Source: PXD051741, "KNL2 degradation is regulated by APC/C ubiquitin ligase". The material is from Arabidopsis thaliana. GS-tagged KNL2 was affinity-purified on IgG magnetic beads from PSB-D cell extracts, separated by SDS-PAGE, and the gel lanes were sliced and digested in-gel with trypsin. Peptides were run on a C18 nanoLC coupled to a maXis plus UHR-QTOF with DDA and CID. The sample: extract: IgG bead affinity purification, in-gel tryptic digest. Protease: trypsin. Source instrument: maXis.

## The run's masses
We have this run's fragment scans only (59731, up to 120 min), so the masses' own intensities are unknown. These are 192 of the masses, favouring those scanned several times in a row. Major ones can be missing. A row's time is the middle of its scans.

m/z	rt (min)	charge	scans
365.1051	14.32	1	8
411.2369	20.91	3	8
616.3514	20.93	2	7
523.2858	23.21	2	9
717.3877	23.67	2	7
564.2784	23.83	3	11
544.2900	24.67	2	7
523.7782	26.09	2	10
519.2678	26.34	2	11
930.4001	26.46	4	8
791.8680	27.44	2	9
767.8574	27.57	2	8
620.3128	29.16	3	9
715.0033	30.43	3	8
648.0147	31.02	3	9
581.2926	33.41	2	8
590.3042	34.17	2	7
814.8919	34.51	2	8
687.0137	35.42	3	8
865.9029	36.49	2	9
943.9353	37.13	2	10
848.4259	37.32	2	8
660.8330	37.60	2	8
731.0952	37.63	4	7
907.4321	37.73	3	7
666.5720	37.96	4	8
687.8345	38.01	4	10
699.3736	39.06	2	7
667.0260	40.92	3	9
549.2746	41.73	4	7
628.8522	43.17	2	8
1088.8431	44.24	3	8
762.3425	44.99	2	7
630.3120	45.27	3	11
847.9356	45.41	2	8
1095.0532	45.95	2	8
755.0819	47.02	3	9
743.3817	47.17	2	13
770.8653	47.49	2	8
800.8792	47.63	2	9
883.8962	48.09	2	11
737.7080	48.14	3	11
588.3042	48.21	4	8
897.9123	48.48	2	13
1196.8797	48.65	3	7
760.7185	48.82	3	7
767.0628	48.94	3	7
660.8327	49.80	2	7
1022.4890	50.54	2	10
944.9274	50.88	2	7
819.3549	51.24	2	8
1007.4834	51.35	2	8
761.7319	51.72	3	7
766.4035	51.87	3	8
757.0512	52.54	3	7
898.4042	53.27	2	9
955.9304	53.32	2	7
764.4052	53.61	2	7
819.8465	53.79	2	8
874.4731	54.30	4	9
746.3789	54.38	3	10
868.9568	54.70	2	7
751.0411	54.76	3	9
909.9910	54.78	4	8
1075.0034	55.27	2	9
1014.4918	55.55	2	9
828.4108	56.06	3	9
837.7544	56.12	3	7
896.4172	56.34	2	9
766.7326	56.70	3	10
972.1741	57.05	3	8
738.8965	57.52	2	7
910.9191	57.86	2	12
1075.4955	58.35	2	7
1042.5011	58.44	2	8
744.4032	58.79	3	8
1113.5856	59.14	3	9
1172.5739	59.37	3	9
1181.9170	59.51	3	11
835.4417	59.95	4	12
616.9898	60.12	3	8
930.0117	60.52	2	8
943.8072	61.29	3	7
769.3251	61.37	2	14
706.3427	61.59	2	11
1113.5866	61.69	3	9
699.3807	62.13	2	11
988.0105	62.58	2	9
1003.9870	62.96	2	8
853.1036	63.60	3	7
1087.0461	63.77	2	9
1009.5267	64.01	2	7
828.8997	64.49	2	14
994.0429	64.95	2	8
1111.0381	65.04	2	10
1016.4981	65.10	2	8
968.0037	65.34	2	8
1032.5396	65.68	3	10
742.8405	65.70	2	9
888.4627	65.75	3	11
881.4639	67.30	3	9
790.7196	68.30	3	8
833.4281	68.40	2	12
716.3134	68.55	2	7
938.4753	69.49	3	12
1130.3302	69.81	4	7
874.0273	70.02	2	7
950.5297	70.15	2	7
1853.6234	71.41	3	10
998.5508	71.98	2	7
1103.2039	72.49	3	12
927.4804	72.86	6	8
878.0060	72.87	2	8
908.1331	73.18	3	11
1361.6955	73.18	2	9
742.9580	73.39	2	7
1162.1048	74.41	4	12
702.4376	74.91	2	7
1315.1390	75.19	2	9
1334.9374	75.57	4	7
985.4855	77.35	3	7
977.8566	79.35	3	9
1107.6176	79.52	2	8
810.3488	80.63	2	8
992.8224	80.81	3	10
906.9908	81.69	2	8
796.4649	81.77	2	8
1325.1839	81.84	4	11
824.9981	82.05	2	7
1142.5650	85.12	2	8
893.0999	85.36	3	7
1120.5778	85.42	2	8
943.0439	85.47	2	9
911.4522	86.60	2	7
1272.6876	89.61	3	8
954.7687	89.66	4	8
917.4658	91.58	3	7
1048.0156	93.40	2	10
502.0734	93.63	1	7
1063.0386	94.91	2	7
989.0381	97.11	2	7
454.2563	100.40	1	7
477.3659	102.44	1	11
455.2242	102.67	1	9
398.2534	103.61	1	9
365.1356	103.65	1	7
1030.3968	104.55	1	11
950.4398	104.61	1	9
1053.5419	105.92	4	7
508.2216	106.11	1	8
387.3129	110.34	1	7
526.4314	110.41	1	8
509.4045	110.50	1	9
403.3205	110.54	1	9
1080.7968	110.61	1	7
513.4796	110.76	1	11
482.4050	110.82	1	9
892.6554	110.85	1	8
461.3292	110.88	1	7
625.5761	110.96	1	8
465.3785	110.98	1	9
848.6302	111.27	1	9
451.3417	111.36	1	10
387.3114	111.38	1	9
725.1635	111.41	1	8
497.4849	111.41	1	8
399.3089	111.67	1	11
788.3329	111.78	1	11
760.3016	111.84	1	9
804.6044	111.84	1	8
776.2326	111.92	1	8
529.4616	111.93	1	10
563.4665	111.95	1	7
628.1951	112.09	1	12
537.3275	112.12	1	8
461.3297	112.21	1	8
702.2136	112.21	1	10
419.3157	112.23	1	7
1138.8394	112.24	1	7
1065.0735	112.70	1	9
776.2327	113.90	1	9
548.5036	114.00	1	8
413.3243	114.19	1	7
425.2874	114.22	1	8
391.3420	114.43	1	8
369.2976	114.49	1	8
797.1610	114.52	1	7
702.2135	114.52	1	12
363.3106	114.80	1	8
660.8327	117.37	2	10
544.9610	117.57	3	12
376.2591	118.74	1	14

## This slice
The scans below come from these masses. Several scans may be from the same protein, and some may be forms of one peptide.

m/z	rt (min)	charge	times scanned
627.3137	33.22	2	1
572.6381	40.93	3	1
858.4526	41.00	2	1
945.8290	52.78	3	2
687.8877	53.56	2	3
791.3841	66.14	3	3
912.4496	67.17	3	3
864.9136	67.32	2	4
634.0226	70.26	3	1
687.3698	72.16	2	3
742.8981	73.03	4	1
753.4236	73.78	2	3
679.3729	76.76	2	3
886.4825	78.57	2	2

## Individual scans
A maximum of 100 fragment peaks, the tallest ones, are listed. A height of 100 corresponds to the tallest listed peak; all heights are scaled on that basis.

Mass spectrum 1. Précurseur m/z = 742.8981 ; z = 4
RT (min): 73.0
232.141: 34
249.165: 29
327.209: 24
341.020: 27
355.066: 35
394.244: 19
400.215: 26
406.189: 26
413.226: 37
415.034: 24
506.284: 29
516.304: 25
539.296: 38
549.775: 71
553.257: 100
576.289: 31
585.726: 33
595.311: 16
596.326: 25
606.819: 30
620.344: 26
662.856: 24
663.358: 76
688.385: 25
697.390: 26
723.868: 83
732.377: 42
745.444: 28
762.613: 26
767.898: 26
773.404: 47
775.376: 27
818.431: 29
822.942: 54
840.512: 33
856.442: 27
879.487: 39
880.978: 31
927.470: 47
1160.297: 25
Peaks accounted for:
mz,ion
549.78,b9 2+
595.31,y5
662.86,b11 2+
723.87,y13 2+
732.38,y6
773.40,y14 2+
822.94,y15 2+
879.49,y16 2+
Likeliest peptide: FVKDDVWHALIVVISNASELHGYTVR (fairly confident)

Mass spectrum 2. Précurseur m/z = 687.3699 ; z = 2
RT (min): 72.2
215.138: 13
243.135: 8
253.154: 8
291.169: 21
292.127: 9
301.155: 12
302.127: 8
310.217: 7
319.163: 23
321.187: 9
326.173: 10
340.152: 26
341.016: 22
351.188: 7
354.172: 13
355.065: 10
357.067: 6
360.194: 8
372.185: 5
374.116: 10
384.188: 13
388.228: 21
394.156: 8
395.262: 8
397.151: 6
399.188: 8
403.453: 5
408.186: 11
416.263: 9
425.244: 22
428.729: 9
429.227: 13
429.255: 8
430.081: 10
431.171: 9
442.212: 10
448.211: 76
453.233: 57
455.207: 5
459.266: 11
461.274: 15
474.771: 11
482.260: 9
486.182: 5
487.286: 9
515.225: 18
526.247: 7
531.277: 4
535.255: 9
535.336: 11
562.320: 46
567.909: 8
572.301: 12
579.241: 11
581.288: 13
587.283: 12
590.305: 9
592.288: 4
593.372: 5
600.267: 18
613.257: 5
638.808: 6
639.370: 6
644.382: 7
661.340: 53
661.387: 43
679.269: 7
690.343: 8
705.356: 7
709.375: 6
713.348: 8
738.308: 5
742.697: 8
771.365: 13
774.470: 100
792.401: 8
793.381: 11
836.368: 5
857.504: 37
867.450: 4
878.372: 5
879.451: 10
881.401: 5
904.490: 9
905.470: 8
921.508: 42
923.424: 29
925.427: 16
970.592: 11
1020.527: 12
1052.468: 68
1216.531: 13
Peaks accounted for:
mz,ion
340.15,b3
360.19,int. VLM[+15.9949]
453.23,b4
461.27,y4
562.32,y5
600.27,b5
661.39,y6
713.35,b6
774.47,y7
857.50,y8-CH4SO
904.49,y8-NH3
921.51,y8
970.59,y9-CH4SO
Likeliest peptide: [-17.0265]-QEVLM[+15.9949]LVTNSLK (confident)

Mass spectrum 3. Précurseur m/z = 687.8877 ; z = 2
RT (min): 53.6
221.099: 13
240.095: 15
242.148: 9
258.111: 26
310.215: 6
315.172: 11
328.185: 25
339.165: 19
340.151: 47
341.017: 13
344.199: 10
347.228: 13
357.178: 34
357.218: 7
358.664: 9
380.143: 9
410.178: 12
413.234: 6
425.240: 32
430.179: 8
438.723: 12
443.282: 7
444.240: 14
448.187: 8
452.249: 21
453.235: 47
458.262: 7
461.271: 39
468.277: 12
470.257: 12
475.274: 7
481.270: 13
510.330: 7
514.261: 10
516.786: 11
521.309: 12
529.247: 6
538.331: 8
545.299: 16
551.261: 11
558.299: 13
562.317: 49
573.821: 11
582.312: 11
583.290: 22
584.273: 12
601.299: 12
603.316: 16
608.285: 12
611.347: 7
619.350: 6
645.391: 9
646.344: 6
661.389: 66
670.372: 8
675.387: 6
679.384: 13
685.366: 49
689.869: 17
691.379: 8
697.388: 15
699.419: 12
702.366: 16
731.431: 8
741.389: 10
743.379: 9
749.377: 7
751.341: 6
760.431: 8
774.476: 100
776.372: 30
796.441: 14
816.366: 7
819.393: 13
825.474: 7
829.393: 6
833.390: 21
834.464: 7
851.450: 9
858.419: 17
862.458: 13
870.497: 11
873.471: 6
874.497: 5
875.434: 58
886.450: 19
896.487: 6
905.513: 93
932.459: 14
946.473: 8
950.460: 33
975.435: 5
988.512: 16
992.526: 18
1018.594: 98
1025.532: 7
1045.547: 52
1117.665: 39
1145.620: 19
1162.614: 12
Relative to scan 2, the neutral mass is about 1.04 Da heavier. Shared peaks include that scan's y4, y5, y6 and y7. Shifted by that mass: scan 2's b5 to 601.30.
Peaks accounted for:
mz,ion
240.10,b2-H2O
258.11,b2
339.17,b3-H2O
340.15,b3-NH3
344.20,int. VLM
347.23,y3
357.18,b3
444.24,y4-NH3
452.25,b4-H2O
453.24,b4-NH3
461.27,y4
470.26,b4
545.30,y5-NH3
562.32,y5
583.29,b5-H2O
584.27,b5-NH3
601.30,b5
661.39,y6
679.38,prec-NH3 2+
774.48,y7
796.44,b7-NH3
896.49,b8-H2O
905.51,y8
1018.59,y9
1117.67,y10
Likeliest peptide: QEVLMLVTNSLK (confident)

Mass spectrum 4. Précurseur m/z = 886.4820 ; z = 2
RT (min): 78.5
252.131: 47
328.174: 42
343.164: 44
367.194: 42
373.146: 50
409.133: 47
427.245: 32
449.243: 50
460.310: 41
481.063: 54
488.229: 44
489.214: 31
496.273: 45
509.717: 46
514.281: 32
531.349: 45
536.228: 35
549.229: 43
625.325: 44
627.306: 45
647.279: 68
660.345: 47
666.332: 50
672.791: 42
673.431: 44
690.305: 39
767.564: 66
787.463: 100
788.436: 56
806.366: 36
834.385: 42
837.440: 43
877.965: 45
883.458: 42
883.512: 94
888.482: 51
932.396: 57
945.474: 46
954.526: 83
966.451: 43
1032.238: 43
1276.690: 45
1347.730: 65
Peaks accounted for:
mz,ion
460.31,y4
496.27,b5
531.35,y5
625.33,b6
673.43,y7
787.46,y8
788.44,y15 2+
877.97,prec-NH3 2+
1276.69,y12
1347.73,y13
Likeliest peptide: VPDLAENFVNAAASLLK (confident)

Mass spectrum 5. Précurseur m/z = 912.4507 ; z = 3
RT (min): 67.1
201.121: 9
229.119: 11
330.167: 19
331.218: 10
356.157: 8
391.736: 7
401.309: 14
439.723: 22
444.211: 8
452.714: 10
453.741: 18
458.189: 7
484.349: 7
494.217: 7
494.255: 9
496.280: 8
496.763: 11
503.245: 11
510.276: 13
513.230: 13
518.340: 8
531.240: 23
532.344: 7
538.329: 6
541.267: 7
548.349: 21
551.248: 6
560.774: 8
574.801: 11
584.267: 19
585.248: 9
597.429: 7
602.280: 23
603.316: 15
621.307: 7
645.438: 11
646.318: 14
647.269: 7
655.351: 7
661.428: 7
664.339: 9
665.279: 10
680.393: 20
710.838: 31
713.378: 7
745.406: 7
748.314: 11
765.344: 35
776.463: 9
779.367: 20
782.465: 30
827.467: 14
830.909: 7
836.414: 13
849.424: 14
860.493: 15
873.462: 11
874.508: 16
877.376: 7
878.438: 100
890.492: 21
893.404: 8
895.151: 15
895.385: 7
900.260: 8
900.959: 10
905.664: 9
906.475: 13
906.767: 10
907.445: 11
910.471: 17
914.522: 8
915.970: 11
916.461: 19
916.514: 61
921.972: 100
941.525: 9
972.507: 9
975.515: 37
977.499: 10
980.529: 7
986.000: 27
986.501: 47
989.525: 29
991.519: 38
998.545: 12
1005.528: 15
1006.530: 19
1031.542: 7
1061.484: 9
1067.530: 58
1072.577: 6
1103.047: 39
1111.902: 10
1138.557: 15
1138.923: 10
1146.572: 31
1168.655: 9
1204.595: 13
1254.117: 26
Peaks accounted for:
mz,ion
201.12,a2
229.12,b2
330.17,b3
391.74,y6 2+
444.21,b4
503.25,a5
513.23,b5-H2O
531.24,b5
584.27,b6-H2O
585.25,b6-NH3
602.28,b6
748.31,b7-NH3
765.34,b7
782.47,y6
836.41,y22 3+
873.46,y15 2+
893.40,b8
906.77,prec-NH3 3+
921.97,y16 2+
977.50,y17-NH3 2+
980.53,y8-H2O
986.00,y17 2+
986.50,y17 2+ iso1
998.55,y8
1067.53,y18 2+
1103.05,y19 2+
1146.57,y20 2+
1168.66,y10
1254.12,y22 2+
Likeliest peptide: DITNSAYQPEYDVAGITDPFLHIR (fairly confident)

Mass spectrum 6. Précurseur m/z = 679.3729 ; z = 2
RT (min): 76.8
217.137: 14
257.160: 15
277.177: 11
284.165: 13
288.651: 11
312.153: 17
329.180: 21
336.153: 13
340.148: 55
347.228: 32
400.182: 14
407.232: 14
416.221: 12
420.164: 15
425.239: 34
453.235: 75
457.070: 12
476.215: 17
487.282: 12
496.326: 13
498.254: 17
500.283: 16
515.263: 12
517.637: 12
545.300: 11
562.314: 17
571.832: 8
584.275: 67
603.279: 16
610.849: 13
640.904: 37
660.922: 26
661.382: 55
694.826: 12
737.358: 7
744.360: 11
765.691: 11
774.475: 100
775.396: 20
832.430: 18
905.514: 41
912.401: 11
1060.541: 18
Compared with scan 2, this peptide measures about 15.99 Da lighter. Recurring here: that scan's b3, b4, y5, y6 and y7. Moved by the same mass: that scan's b5 to 584.28, y8 to 905.51.
Peaks accounted for:
mz,ion
312.15,a3
340.15,b3
347.23,y3
425.24,a4
453.24,b4
545.30,y5-NH3
562.31,y5
584.28,b5
661.38,y6
774.48,y7
905.51,y8
Likeliest peptide: [-17.0265]-QEVLMLVTNSLK (confident)

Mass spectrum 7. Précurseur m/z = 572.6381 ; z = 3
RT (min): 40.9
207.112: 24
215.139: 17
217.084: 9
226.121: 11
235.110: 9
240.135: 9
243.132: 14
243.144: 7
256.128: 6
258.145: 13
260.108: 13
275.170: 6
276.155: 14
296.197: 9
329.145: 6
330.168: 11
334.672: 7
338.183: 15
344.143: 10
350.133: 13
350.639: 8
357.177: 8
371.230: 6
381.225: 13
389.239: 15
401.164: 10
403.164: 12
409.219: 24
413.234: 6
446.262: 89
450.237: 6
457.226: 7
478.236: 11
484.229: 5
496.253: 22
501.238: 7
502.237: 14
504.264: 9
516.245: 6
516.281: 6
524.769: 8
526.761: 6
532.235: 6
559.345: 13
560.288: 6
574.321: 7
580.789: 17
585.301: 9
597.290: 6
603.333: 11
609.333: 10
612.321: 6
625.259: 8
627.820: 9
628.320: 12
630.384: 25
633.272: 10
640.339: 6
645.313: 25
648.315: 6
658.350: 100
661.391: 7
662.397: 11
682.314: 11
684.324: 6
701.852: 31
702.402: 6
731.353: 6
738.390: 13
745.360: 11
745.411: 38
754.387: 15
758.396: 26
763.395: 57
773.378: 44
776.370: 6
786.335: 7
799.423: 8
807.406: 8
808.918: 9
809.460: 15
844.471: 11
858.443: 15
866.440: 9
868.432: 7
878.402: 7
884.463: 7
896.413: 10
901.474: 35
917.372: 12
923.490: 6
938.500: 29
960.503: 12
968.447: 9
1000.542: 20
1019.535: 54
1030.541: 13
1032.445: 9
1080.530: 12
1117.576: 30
Peaks accounted for:
mz,ion
296.20,b3-H2O
403.16,int. LEC[+57.0215]
516.25,int. ILEC[+57.0215]
580.79,y10 2+
640.34,y6-H2O
645.31,y11 2+
658.35,y6
701.85,y12 2+
758.40,y13 2+
773.38,y7
808.92,y14 2+
901.47,y8
1000.54,y9
Likeliest peptide: VTILEC[+57.0215]VKDPDASIR (confident)

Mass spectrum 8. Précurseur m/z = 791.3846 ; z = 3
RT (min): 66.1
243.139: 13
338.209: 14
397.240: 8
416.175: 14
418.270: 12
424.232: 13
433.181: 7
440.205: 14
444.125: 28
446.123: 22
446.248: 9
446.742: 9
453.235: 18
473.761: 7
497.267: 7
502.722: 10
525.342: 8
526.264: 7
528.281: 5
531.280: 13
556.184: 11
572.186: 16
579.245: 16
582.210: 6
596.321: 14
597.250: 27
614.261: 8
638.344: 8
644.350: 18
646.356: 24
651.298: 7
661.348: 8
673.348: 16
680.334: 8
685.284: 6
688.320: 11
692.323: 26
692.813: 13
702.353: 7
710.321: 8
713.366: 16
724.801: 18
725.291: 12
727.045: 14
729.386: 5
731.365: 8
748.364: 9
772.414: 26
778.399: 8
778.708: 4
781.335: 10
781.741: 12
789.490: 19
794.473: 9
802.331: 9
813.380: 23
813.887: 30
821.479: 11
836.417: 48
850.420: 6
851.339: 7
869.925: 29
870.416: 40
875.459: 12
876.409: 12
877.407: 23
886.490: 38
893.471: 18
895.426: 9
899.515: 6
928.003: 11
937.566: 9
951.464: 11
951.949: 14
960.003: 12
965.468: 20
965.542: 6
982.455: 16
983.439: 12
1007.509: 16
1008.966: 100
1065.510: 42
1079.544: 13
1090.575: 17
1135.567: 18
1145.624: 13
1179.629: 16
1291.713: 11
Peaks accounted for:
mz,ion
243.14,b2
338.21,b3-H2O
418.27,y4
453.24,b4-H2O
692.32,y12 2+
729.39,b6-H2O
772.41,y7-H2O
813.38,y14 2+
813.89,y14 2+ iso1
869.93,y15 2+
951.46,y16 2+
1008.97,y17 2+
1065.51,y18 2+
Likeliest peptide: ELIDYLEISDEDFKEDLSAK (fairly confident)

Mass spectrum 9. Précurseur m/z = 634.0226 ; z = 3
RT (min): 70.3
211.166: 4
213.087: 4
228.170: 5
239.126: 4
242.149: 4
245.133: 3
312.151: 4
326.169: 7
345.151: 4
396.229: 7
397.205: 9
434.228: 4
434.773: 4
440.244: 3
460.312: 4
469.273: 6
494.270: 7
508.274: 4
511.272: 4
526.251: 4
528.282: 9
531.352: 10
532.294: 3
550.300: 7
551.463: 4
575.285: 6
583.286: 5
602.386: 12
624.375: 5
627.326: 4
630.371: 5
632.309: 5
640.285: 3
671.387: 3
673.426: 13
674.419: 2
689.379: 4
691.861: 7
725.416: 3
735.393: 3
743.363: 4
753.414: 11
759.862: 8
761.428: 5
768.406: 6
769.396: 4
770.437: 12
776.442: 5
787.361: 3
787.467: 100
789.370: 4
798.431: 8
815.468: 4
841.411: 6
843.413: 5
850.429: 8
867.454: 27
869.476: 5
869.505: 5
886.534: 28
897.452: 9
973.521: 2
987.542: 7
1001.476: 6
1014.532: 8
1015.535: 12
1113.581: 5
Compared with scan 4, the neutral mass is about 128.10 Da heavier. Recurring here: that scan's y4, y5, y7 and y8. Shifted by that mass: scan 4's b5 to 624.38 (b6 here), b6 to 753.41 (b7 here).
Peaks accounted for:
mz,ion
213.09,int. PD
228.17,b2
326.17,int. PDL
397.21,int. PDLA
434.23,b8 2+
434.77,y9-H2O 2+
440.24,b4
460.31,y4
526.25,int. PDLAE
531.35,y5
602.39,y6
624.38,b6
673.43,y7
725.42,a7
735.39,b7-H2O
753.41,b7
770.44,y8-NH3
787.47,y8
850.43,b8-NH3
867.45,b8
869.51,y9-NH3
886.53,y9
1014.53,b9
1113.58,b10
Likeliest peptide: KVPDLAENFVNAAASLLK (confident)

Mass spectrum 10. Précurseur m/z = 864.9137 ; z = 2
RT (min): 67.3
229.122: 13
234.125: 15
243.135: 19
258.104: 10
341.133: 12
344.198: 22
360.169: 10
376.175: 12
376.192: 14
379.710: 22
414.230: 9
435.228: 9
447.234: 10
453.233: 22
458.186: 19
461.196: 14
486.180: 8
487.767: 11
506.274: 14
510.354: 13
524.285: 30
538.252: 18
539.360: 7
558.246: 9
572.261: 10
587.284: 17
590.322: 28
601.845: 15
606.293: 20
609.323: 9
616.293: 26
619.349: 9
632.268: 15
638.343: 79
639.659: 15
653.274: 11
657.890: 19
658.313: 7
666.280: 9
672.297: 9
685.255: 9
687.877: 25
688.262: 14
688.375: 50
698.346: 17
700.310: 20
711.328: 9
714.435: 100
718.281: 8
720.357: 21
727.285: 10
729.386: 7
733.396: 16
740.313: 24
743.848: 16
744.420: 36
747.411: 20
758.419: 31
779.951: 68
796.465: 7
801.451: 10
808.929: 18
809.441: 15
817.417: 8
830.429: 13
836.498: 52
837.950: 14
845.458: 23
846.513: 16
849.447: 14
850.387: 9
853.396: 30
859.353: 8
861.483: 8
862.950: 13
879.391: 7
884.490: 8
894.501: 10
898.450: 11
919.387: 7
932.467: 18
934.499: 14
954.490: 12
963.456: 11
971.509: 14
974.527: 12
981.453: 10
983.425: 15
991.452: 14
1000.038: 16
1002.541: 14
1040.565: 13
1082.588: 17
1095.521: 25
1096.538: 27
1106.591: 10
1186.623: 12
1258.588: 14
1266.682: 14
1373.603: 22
Peaks accounted for:
mz,ion
243.14,b2
453.23,b4-H2O
538.25,y4
616.29,b5-H2O
653.27,y5
729.39,b6-H2O
740.31,y6
743.85,y12 2+
853.40,y7
971.51,b8-H2O
1095.52,y9
1258.59,y10
1373.60,y11
Likeliest peptide: ELIDYLEISDEDFK (fairly confident)

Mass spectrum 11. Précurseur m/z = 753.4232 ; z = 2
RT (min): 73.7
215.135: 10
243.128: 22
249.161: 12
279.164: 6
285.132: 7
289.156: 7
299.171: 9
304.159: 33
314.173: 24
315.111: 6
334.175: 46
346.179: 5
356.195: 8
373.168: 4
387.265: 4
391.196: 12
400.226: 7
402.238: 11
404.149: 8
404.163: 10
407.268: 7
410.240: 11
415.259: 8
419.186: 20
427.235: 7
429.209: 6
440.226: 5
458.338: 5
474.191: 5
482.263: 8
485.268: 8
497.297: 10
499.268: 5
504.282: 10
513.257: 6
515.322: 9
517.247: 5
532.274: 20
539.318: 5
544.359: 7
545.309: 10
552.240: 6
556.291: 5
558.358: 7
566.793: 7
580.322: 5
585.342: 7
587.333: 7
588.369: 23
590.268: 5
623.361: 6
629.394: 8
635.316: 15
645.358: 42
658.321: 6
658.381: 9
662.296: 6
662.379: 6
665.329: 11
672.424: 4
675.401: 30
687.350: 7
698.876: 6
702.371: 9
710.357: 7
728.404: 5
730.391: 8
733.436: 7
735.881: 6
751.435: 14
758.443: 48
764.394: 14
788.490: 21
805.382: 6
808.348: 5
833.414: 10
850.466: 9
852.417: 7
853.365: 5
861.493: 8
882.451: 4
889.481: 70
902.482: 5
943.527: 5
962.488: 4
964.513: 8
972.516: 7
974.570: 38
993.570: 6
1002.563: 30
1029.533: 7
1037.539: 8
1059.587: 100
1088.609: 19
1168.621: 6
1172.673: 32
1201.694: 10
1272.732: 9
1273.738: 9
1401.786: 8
Peaks accounted for:
mz,ion
304.16,y2
334.18,b3
391.20,int. GYLG
419.19,y3
504.28,b5
532.27,y4
645.36,y5
730.39,b7-H2O
758.44,y6
861.49,b8
889.48,y7
974.57,b9
1002.56,y8
1059.59,y9
1172.67,y10
Likeliest peptide: IGYLGLMLLLDER (confident)

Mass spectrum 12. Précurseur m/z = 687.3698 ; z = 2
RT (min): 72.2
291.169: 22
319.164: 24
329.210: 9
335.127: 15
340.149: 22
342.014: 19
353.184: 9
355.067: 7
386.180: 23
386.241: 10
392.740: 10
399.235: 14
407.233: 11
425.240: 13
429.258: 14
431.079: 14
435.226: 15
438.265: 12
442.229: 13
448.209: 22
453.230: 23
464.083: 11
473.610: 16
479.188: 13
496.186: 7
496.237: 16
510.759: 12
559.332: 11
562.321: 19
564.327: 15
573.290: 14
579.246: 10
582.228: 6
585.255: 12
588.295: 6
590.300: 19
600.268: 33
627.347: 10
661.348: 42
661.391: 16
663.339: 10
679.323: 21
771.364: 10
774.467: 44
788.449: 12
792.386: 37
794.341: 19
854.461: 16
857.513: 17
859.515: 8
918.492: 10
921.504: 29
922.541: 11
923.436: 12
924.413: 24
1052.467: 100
Same precursor as scan 2 and at about the same time. Recurring here: that scan's b3, b4, b5, y5, y6, y7 and y8.
Peaks accounted for:
mz,ion
340.15,b3
425.24,a4
435.23,b4-H2O
453.23,b4
562.32,y5
600.27,b5
661.39,y6
774.47,y7
921.50,y8
Likeliest peptide: [-17.0265]-QEVLM[+15.9949]LVTNSLK (fairly confident)

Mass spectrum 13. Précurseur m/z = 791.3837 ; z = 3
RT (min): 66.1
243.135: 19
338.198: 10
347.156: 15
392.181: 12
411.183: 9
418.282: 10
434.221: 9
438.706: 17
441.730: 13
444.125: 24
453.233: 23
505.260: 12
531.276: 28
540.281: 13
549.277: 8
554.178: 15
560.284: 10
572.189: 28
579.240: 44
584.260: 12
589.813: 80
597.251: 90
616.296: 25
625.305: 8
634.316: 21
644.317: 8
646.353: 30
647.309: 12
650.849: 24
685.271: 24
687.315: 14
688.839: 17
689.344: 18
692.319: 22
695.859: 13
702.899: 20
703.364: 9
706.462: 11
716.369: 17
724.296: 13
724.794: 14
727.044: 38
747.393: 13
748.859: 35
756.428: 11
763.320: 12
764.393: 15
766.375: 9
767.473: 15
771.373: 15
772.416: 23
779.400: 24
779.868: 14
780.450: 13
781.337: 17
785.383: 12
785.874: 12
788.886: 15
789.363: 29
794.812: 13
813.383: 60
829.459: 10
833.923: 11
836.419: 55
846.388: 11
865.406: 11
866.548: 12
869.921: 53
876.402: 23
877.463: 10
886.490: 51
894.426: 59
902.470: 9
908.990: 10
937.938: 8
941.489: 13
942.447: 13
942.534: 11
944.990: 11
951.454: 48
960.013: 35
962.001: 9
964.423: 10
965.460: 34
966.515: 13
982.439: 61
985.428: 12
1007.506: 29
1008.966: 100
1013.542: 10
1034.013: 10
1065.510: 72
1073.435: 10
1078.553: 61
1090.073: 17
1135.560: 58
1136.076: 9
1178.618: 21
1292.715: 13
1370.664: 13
The same precursor as scan 8 and at about the same time. Recurring here: scan 8's b2, y12 2+, y14 2+, y15 2+, y16 2+, y17 2+ and y18 2+.
Peaks accounted for:
mz,ion
243.14,b2
392.18,int. IDY
453.23,b4-H2O
616.30,b5-H2O
634.32,b5
644.32,y6-H2O
692.32,y12 2+
747.39,b6
748.86,y13 2+
772.42,y7-H2O
785.38,prec-H2O 3+
813.38,y14 2+
869.92,y15 2+
942.45,y16-H2O 2+
951.45,y16 2+
1008.97,y17 2+
1065.51,y18 2+
Likeliest peptide: ELIDYLEISDEDFKEDLSAK (fairly confident)

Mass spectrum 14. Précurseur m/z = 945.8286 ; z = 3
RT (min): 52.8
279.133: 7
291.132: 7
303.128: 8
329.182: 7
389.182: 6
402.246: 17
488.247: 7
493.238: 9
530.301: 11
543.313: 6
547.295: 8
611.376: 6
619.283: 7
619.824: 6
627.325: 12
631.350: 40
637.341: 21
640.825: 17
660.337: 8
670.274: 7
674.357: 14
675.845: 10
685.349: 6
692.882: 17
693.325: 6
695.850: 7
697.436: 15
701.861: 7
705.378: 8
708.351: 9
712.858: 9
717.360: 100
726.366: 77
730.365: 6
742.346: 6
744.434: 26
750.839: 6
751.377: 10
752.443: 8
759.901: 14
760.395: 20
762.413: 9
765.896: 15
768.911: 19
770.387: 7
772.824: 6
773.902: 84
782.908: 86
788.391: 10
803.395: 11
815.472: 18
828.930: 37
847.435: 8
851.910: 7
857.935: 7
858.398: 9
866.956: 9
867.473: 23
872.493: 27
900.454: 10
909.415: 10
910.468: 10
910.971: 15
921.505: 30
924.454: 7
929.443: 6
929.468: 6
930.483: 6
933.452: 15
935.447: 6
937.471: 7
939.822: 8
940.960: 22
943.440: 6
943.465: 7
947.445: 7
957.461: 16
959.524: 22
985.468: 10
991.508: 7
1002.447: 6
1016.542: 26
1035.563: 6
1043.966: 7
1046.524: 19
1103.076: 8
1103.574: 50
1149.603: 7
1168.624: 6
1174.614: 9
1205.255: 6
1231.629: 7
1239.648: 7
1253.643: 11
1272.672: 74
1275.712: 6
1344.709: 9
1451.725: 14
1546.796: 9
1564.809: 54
Peaks accounted for:
mz,ion
303.13,int. SNT
329.18,int. NTL
402.25,y3
530.30,y4
631.35,y5
675.85,b12 2+
692.88,y14 2+
717.36,b13-H2O 2+
726.37,b13 2+
744.43,y6
752.44,b6
773.90,b14-H2O 2+
782.91,b14 2+
815.47,y7
866.96,b16 2+
867.47,b7
872.49,y8
910.47,b17 2+
910.97,b17 2+ iso1
939.82,prec-H2O 3+
959.52,y9
1016.54,y10
1035.56,b9
1046.52,b21 2+
1103.08,b22 2+
1103.57,y11
1149.60,b10
1174.61,y12
1344.71,y26 2+
1451.73,b13
1546.80,b14-H2O
1564.81,b14
Likeliest peptide: FLQLHLDPANSNTLPASGSGAITQNLR (confident)

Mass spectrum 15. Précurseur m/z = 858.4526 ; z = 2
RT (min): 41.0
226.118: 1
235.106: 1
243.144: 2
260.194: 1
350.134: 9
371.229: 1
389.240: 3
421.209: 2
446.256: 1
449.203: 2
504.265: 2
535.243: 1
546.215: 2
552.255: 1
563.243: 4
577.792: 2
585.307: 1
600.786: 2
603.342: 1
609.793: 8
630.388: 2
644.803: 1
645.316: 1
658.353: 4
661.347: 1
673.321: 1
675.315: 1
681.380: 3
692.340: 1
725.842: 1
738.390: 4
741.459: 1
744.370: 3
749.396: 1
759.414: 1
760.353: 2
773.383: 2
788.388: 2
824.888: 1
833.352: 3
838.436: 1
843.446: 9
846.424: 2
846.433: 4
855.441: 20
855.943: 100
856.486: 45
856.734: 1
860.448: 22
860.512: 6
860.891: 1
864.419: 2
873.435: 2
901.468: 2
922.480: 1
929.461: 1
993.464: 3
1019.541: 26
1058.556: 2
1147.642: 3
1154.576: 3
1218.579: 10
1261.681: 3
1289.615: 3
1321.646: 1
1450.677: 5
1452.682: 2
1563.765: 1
Same neutral mass as scan 7, at another charge and at about the same time. Shared peaks include scan 7's y6, y7, y8 and y11 2+.
Peaks accounted for:
mz,ion
645.32,y11 2+
658.35,y6
749.40,y13-H2O 2+
773.38,y7
901.47,y8
1058.56,b9
1289.62,y11
Likeliest peptide: VTILEC[+57.0215]VKDPDASIR (fairly confident)

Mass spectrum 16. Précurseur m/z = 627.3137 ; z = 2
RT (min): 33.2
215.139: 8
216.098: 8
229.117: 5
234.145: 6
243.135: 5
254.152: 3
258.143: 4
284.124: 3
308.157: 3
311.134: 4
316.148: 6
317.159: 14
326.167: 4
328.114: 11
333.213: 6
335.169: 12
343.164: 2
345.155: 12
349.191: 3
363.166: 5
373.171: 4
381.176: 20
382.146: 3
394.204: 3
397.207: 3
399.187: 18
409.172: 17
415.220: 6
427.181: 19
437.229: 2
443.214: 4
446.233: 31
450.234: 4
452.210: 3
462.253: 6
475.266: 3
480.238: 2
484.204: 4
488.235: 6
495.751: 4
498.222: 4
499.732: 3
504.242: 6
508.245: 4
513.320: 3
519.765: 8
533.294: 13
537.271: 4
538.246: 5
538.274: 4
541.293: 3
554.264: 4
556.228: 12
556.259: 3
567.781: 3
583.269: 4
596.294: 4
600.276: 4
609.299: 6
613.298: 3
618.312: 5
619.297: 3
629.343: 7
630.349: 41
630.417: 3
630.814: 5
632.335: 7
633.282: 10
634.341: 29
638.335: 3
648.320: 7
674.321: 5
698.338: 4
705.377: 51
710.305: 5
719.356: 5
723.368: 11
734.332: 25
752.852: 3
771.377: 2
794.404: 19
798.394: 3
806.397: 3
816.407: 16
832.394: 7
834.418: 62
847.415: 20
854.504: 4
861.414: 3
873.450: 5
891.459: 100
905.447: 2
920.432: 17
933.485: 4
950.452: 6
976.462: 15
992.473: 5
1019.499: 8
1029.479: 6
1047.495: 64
Peaks accounted for:
mz,ion
216.10,b3
258.14,int. ASV
335.17,a4
345.16,b4-H2O
349.19,y3
363.17,b4
437.23,y9-H2O 2+
446.23,y9 2+
450.23,y4
519.77,y10 2+
537.27,y5
600.28,b7-H2O
618.31,prec-H2O 2+
723.37,y7
794.40,y8
873.45,y9-H2O
891.46,y9
905.45,b10
Likeliest peptide: AGSFPASVSTMAK (confident)

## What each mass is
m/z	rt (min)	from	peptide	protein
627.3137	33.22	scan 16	AGSFPASVSTMAK	GAMMA-ADR
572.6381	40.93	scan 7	VTILEC[+57.0215]VKDPDASIR	GAMMA-ADR
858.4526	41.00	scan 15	VTILEC[+57.0215]VKDPDASIR	GAMMA-ADR
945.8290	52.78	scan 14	FLQLHLDPANSNTLPASGSGAITQNLR	a variant or close relative of GAMMA-ADR
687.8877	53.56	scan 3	QEVLMLVTNSLK	GAMMA-ADR (or a close relative)
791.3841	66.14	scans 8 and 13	ELIDYLEISDEDFKEDLSAK	GAMMA-ADR
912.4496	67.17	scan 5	DITNSAYQPEYDVAGITDPFLHIR	GAMMA-ADR
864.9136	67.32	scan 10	ELIDYLEISDEDFK	GAMMA-ADR
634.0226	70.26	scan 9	KVPDLAENFVNAAASLLK	GAMMA-ADR
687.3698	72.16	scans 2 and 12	[-17.0265]-QEVLM[+15.9949]LVTNSLK	GAMMA-ADR (or a close relative)
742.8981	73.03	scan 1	FVKDDVWHALIVVISNASELHGYTVR	GAMMA-ADR
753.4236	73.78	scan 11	IGYLGLMLLLDER	GAMMA-ADR (or a close relative)
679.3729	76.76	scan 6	[-17.0265]-QEVLMLVTNSLK	GAMMA-ADR (or a close relative)
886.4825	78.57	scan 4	VPDLAENFVNAAASLLK	GAMMA-ADR

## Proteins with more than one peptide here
- Scans 1, 2, 3, 4, 5, 6, 7, 8, 9, 10, 11, 12, 13, 14, 15 and 16: 11 peptides of AP-1 complex subunit gamma-1 (GAMMA-ADR, Q84K16) or of its close relatives.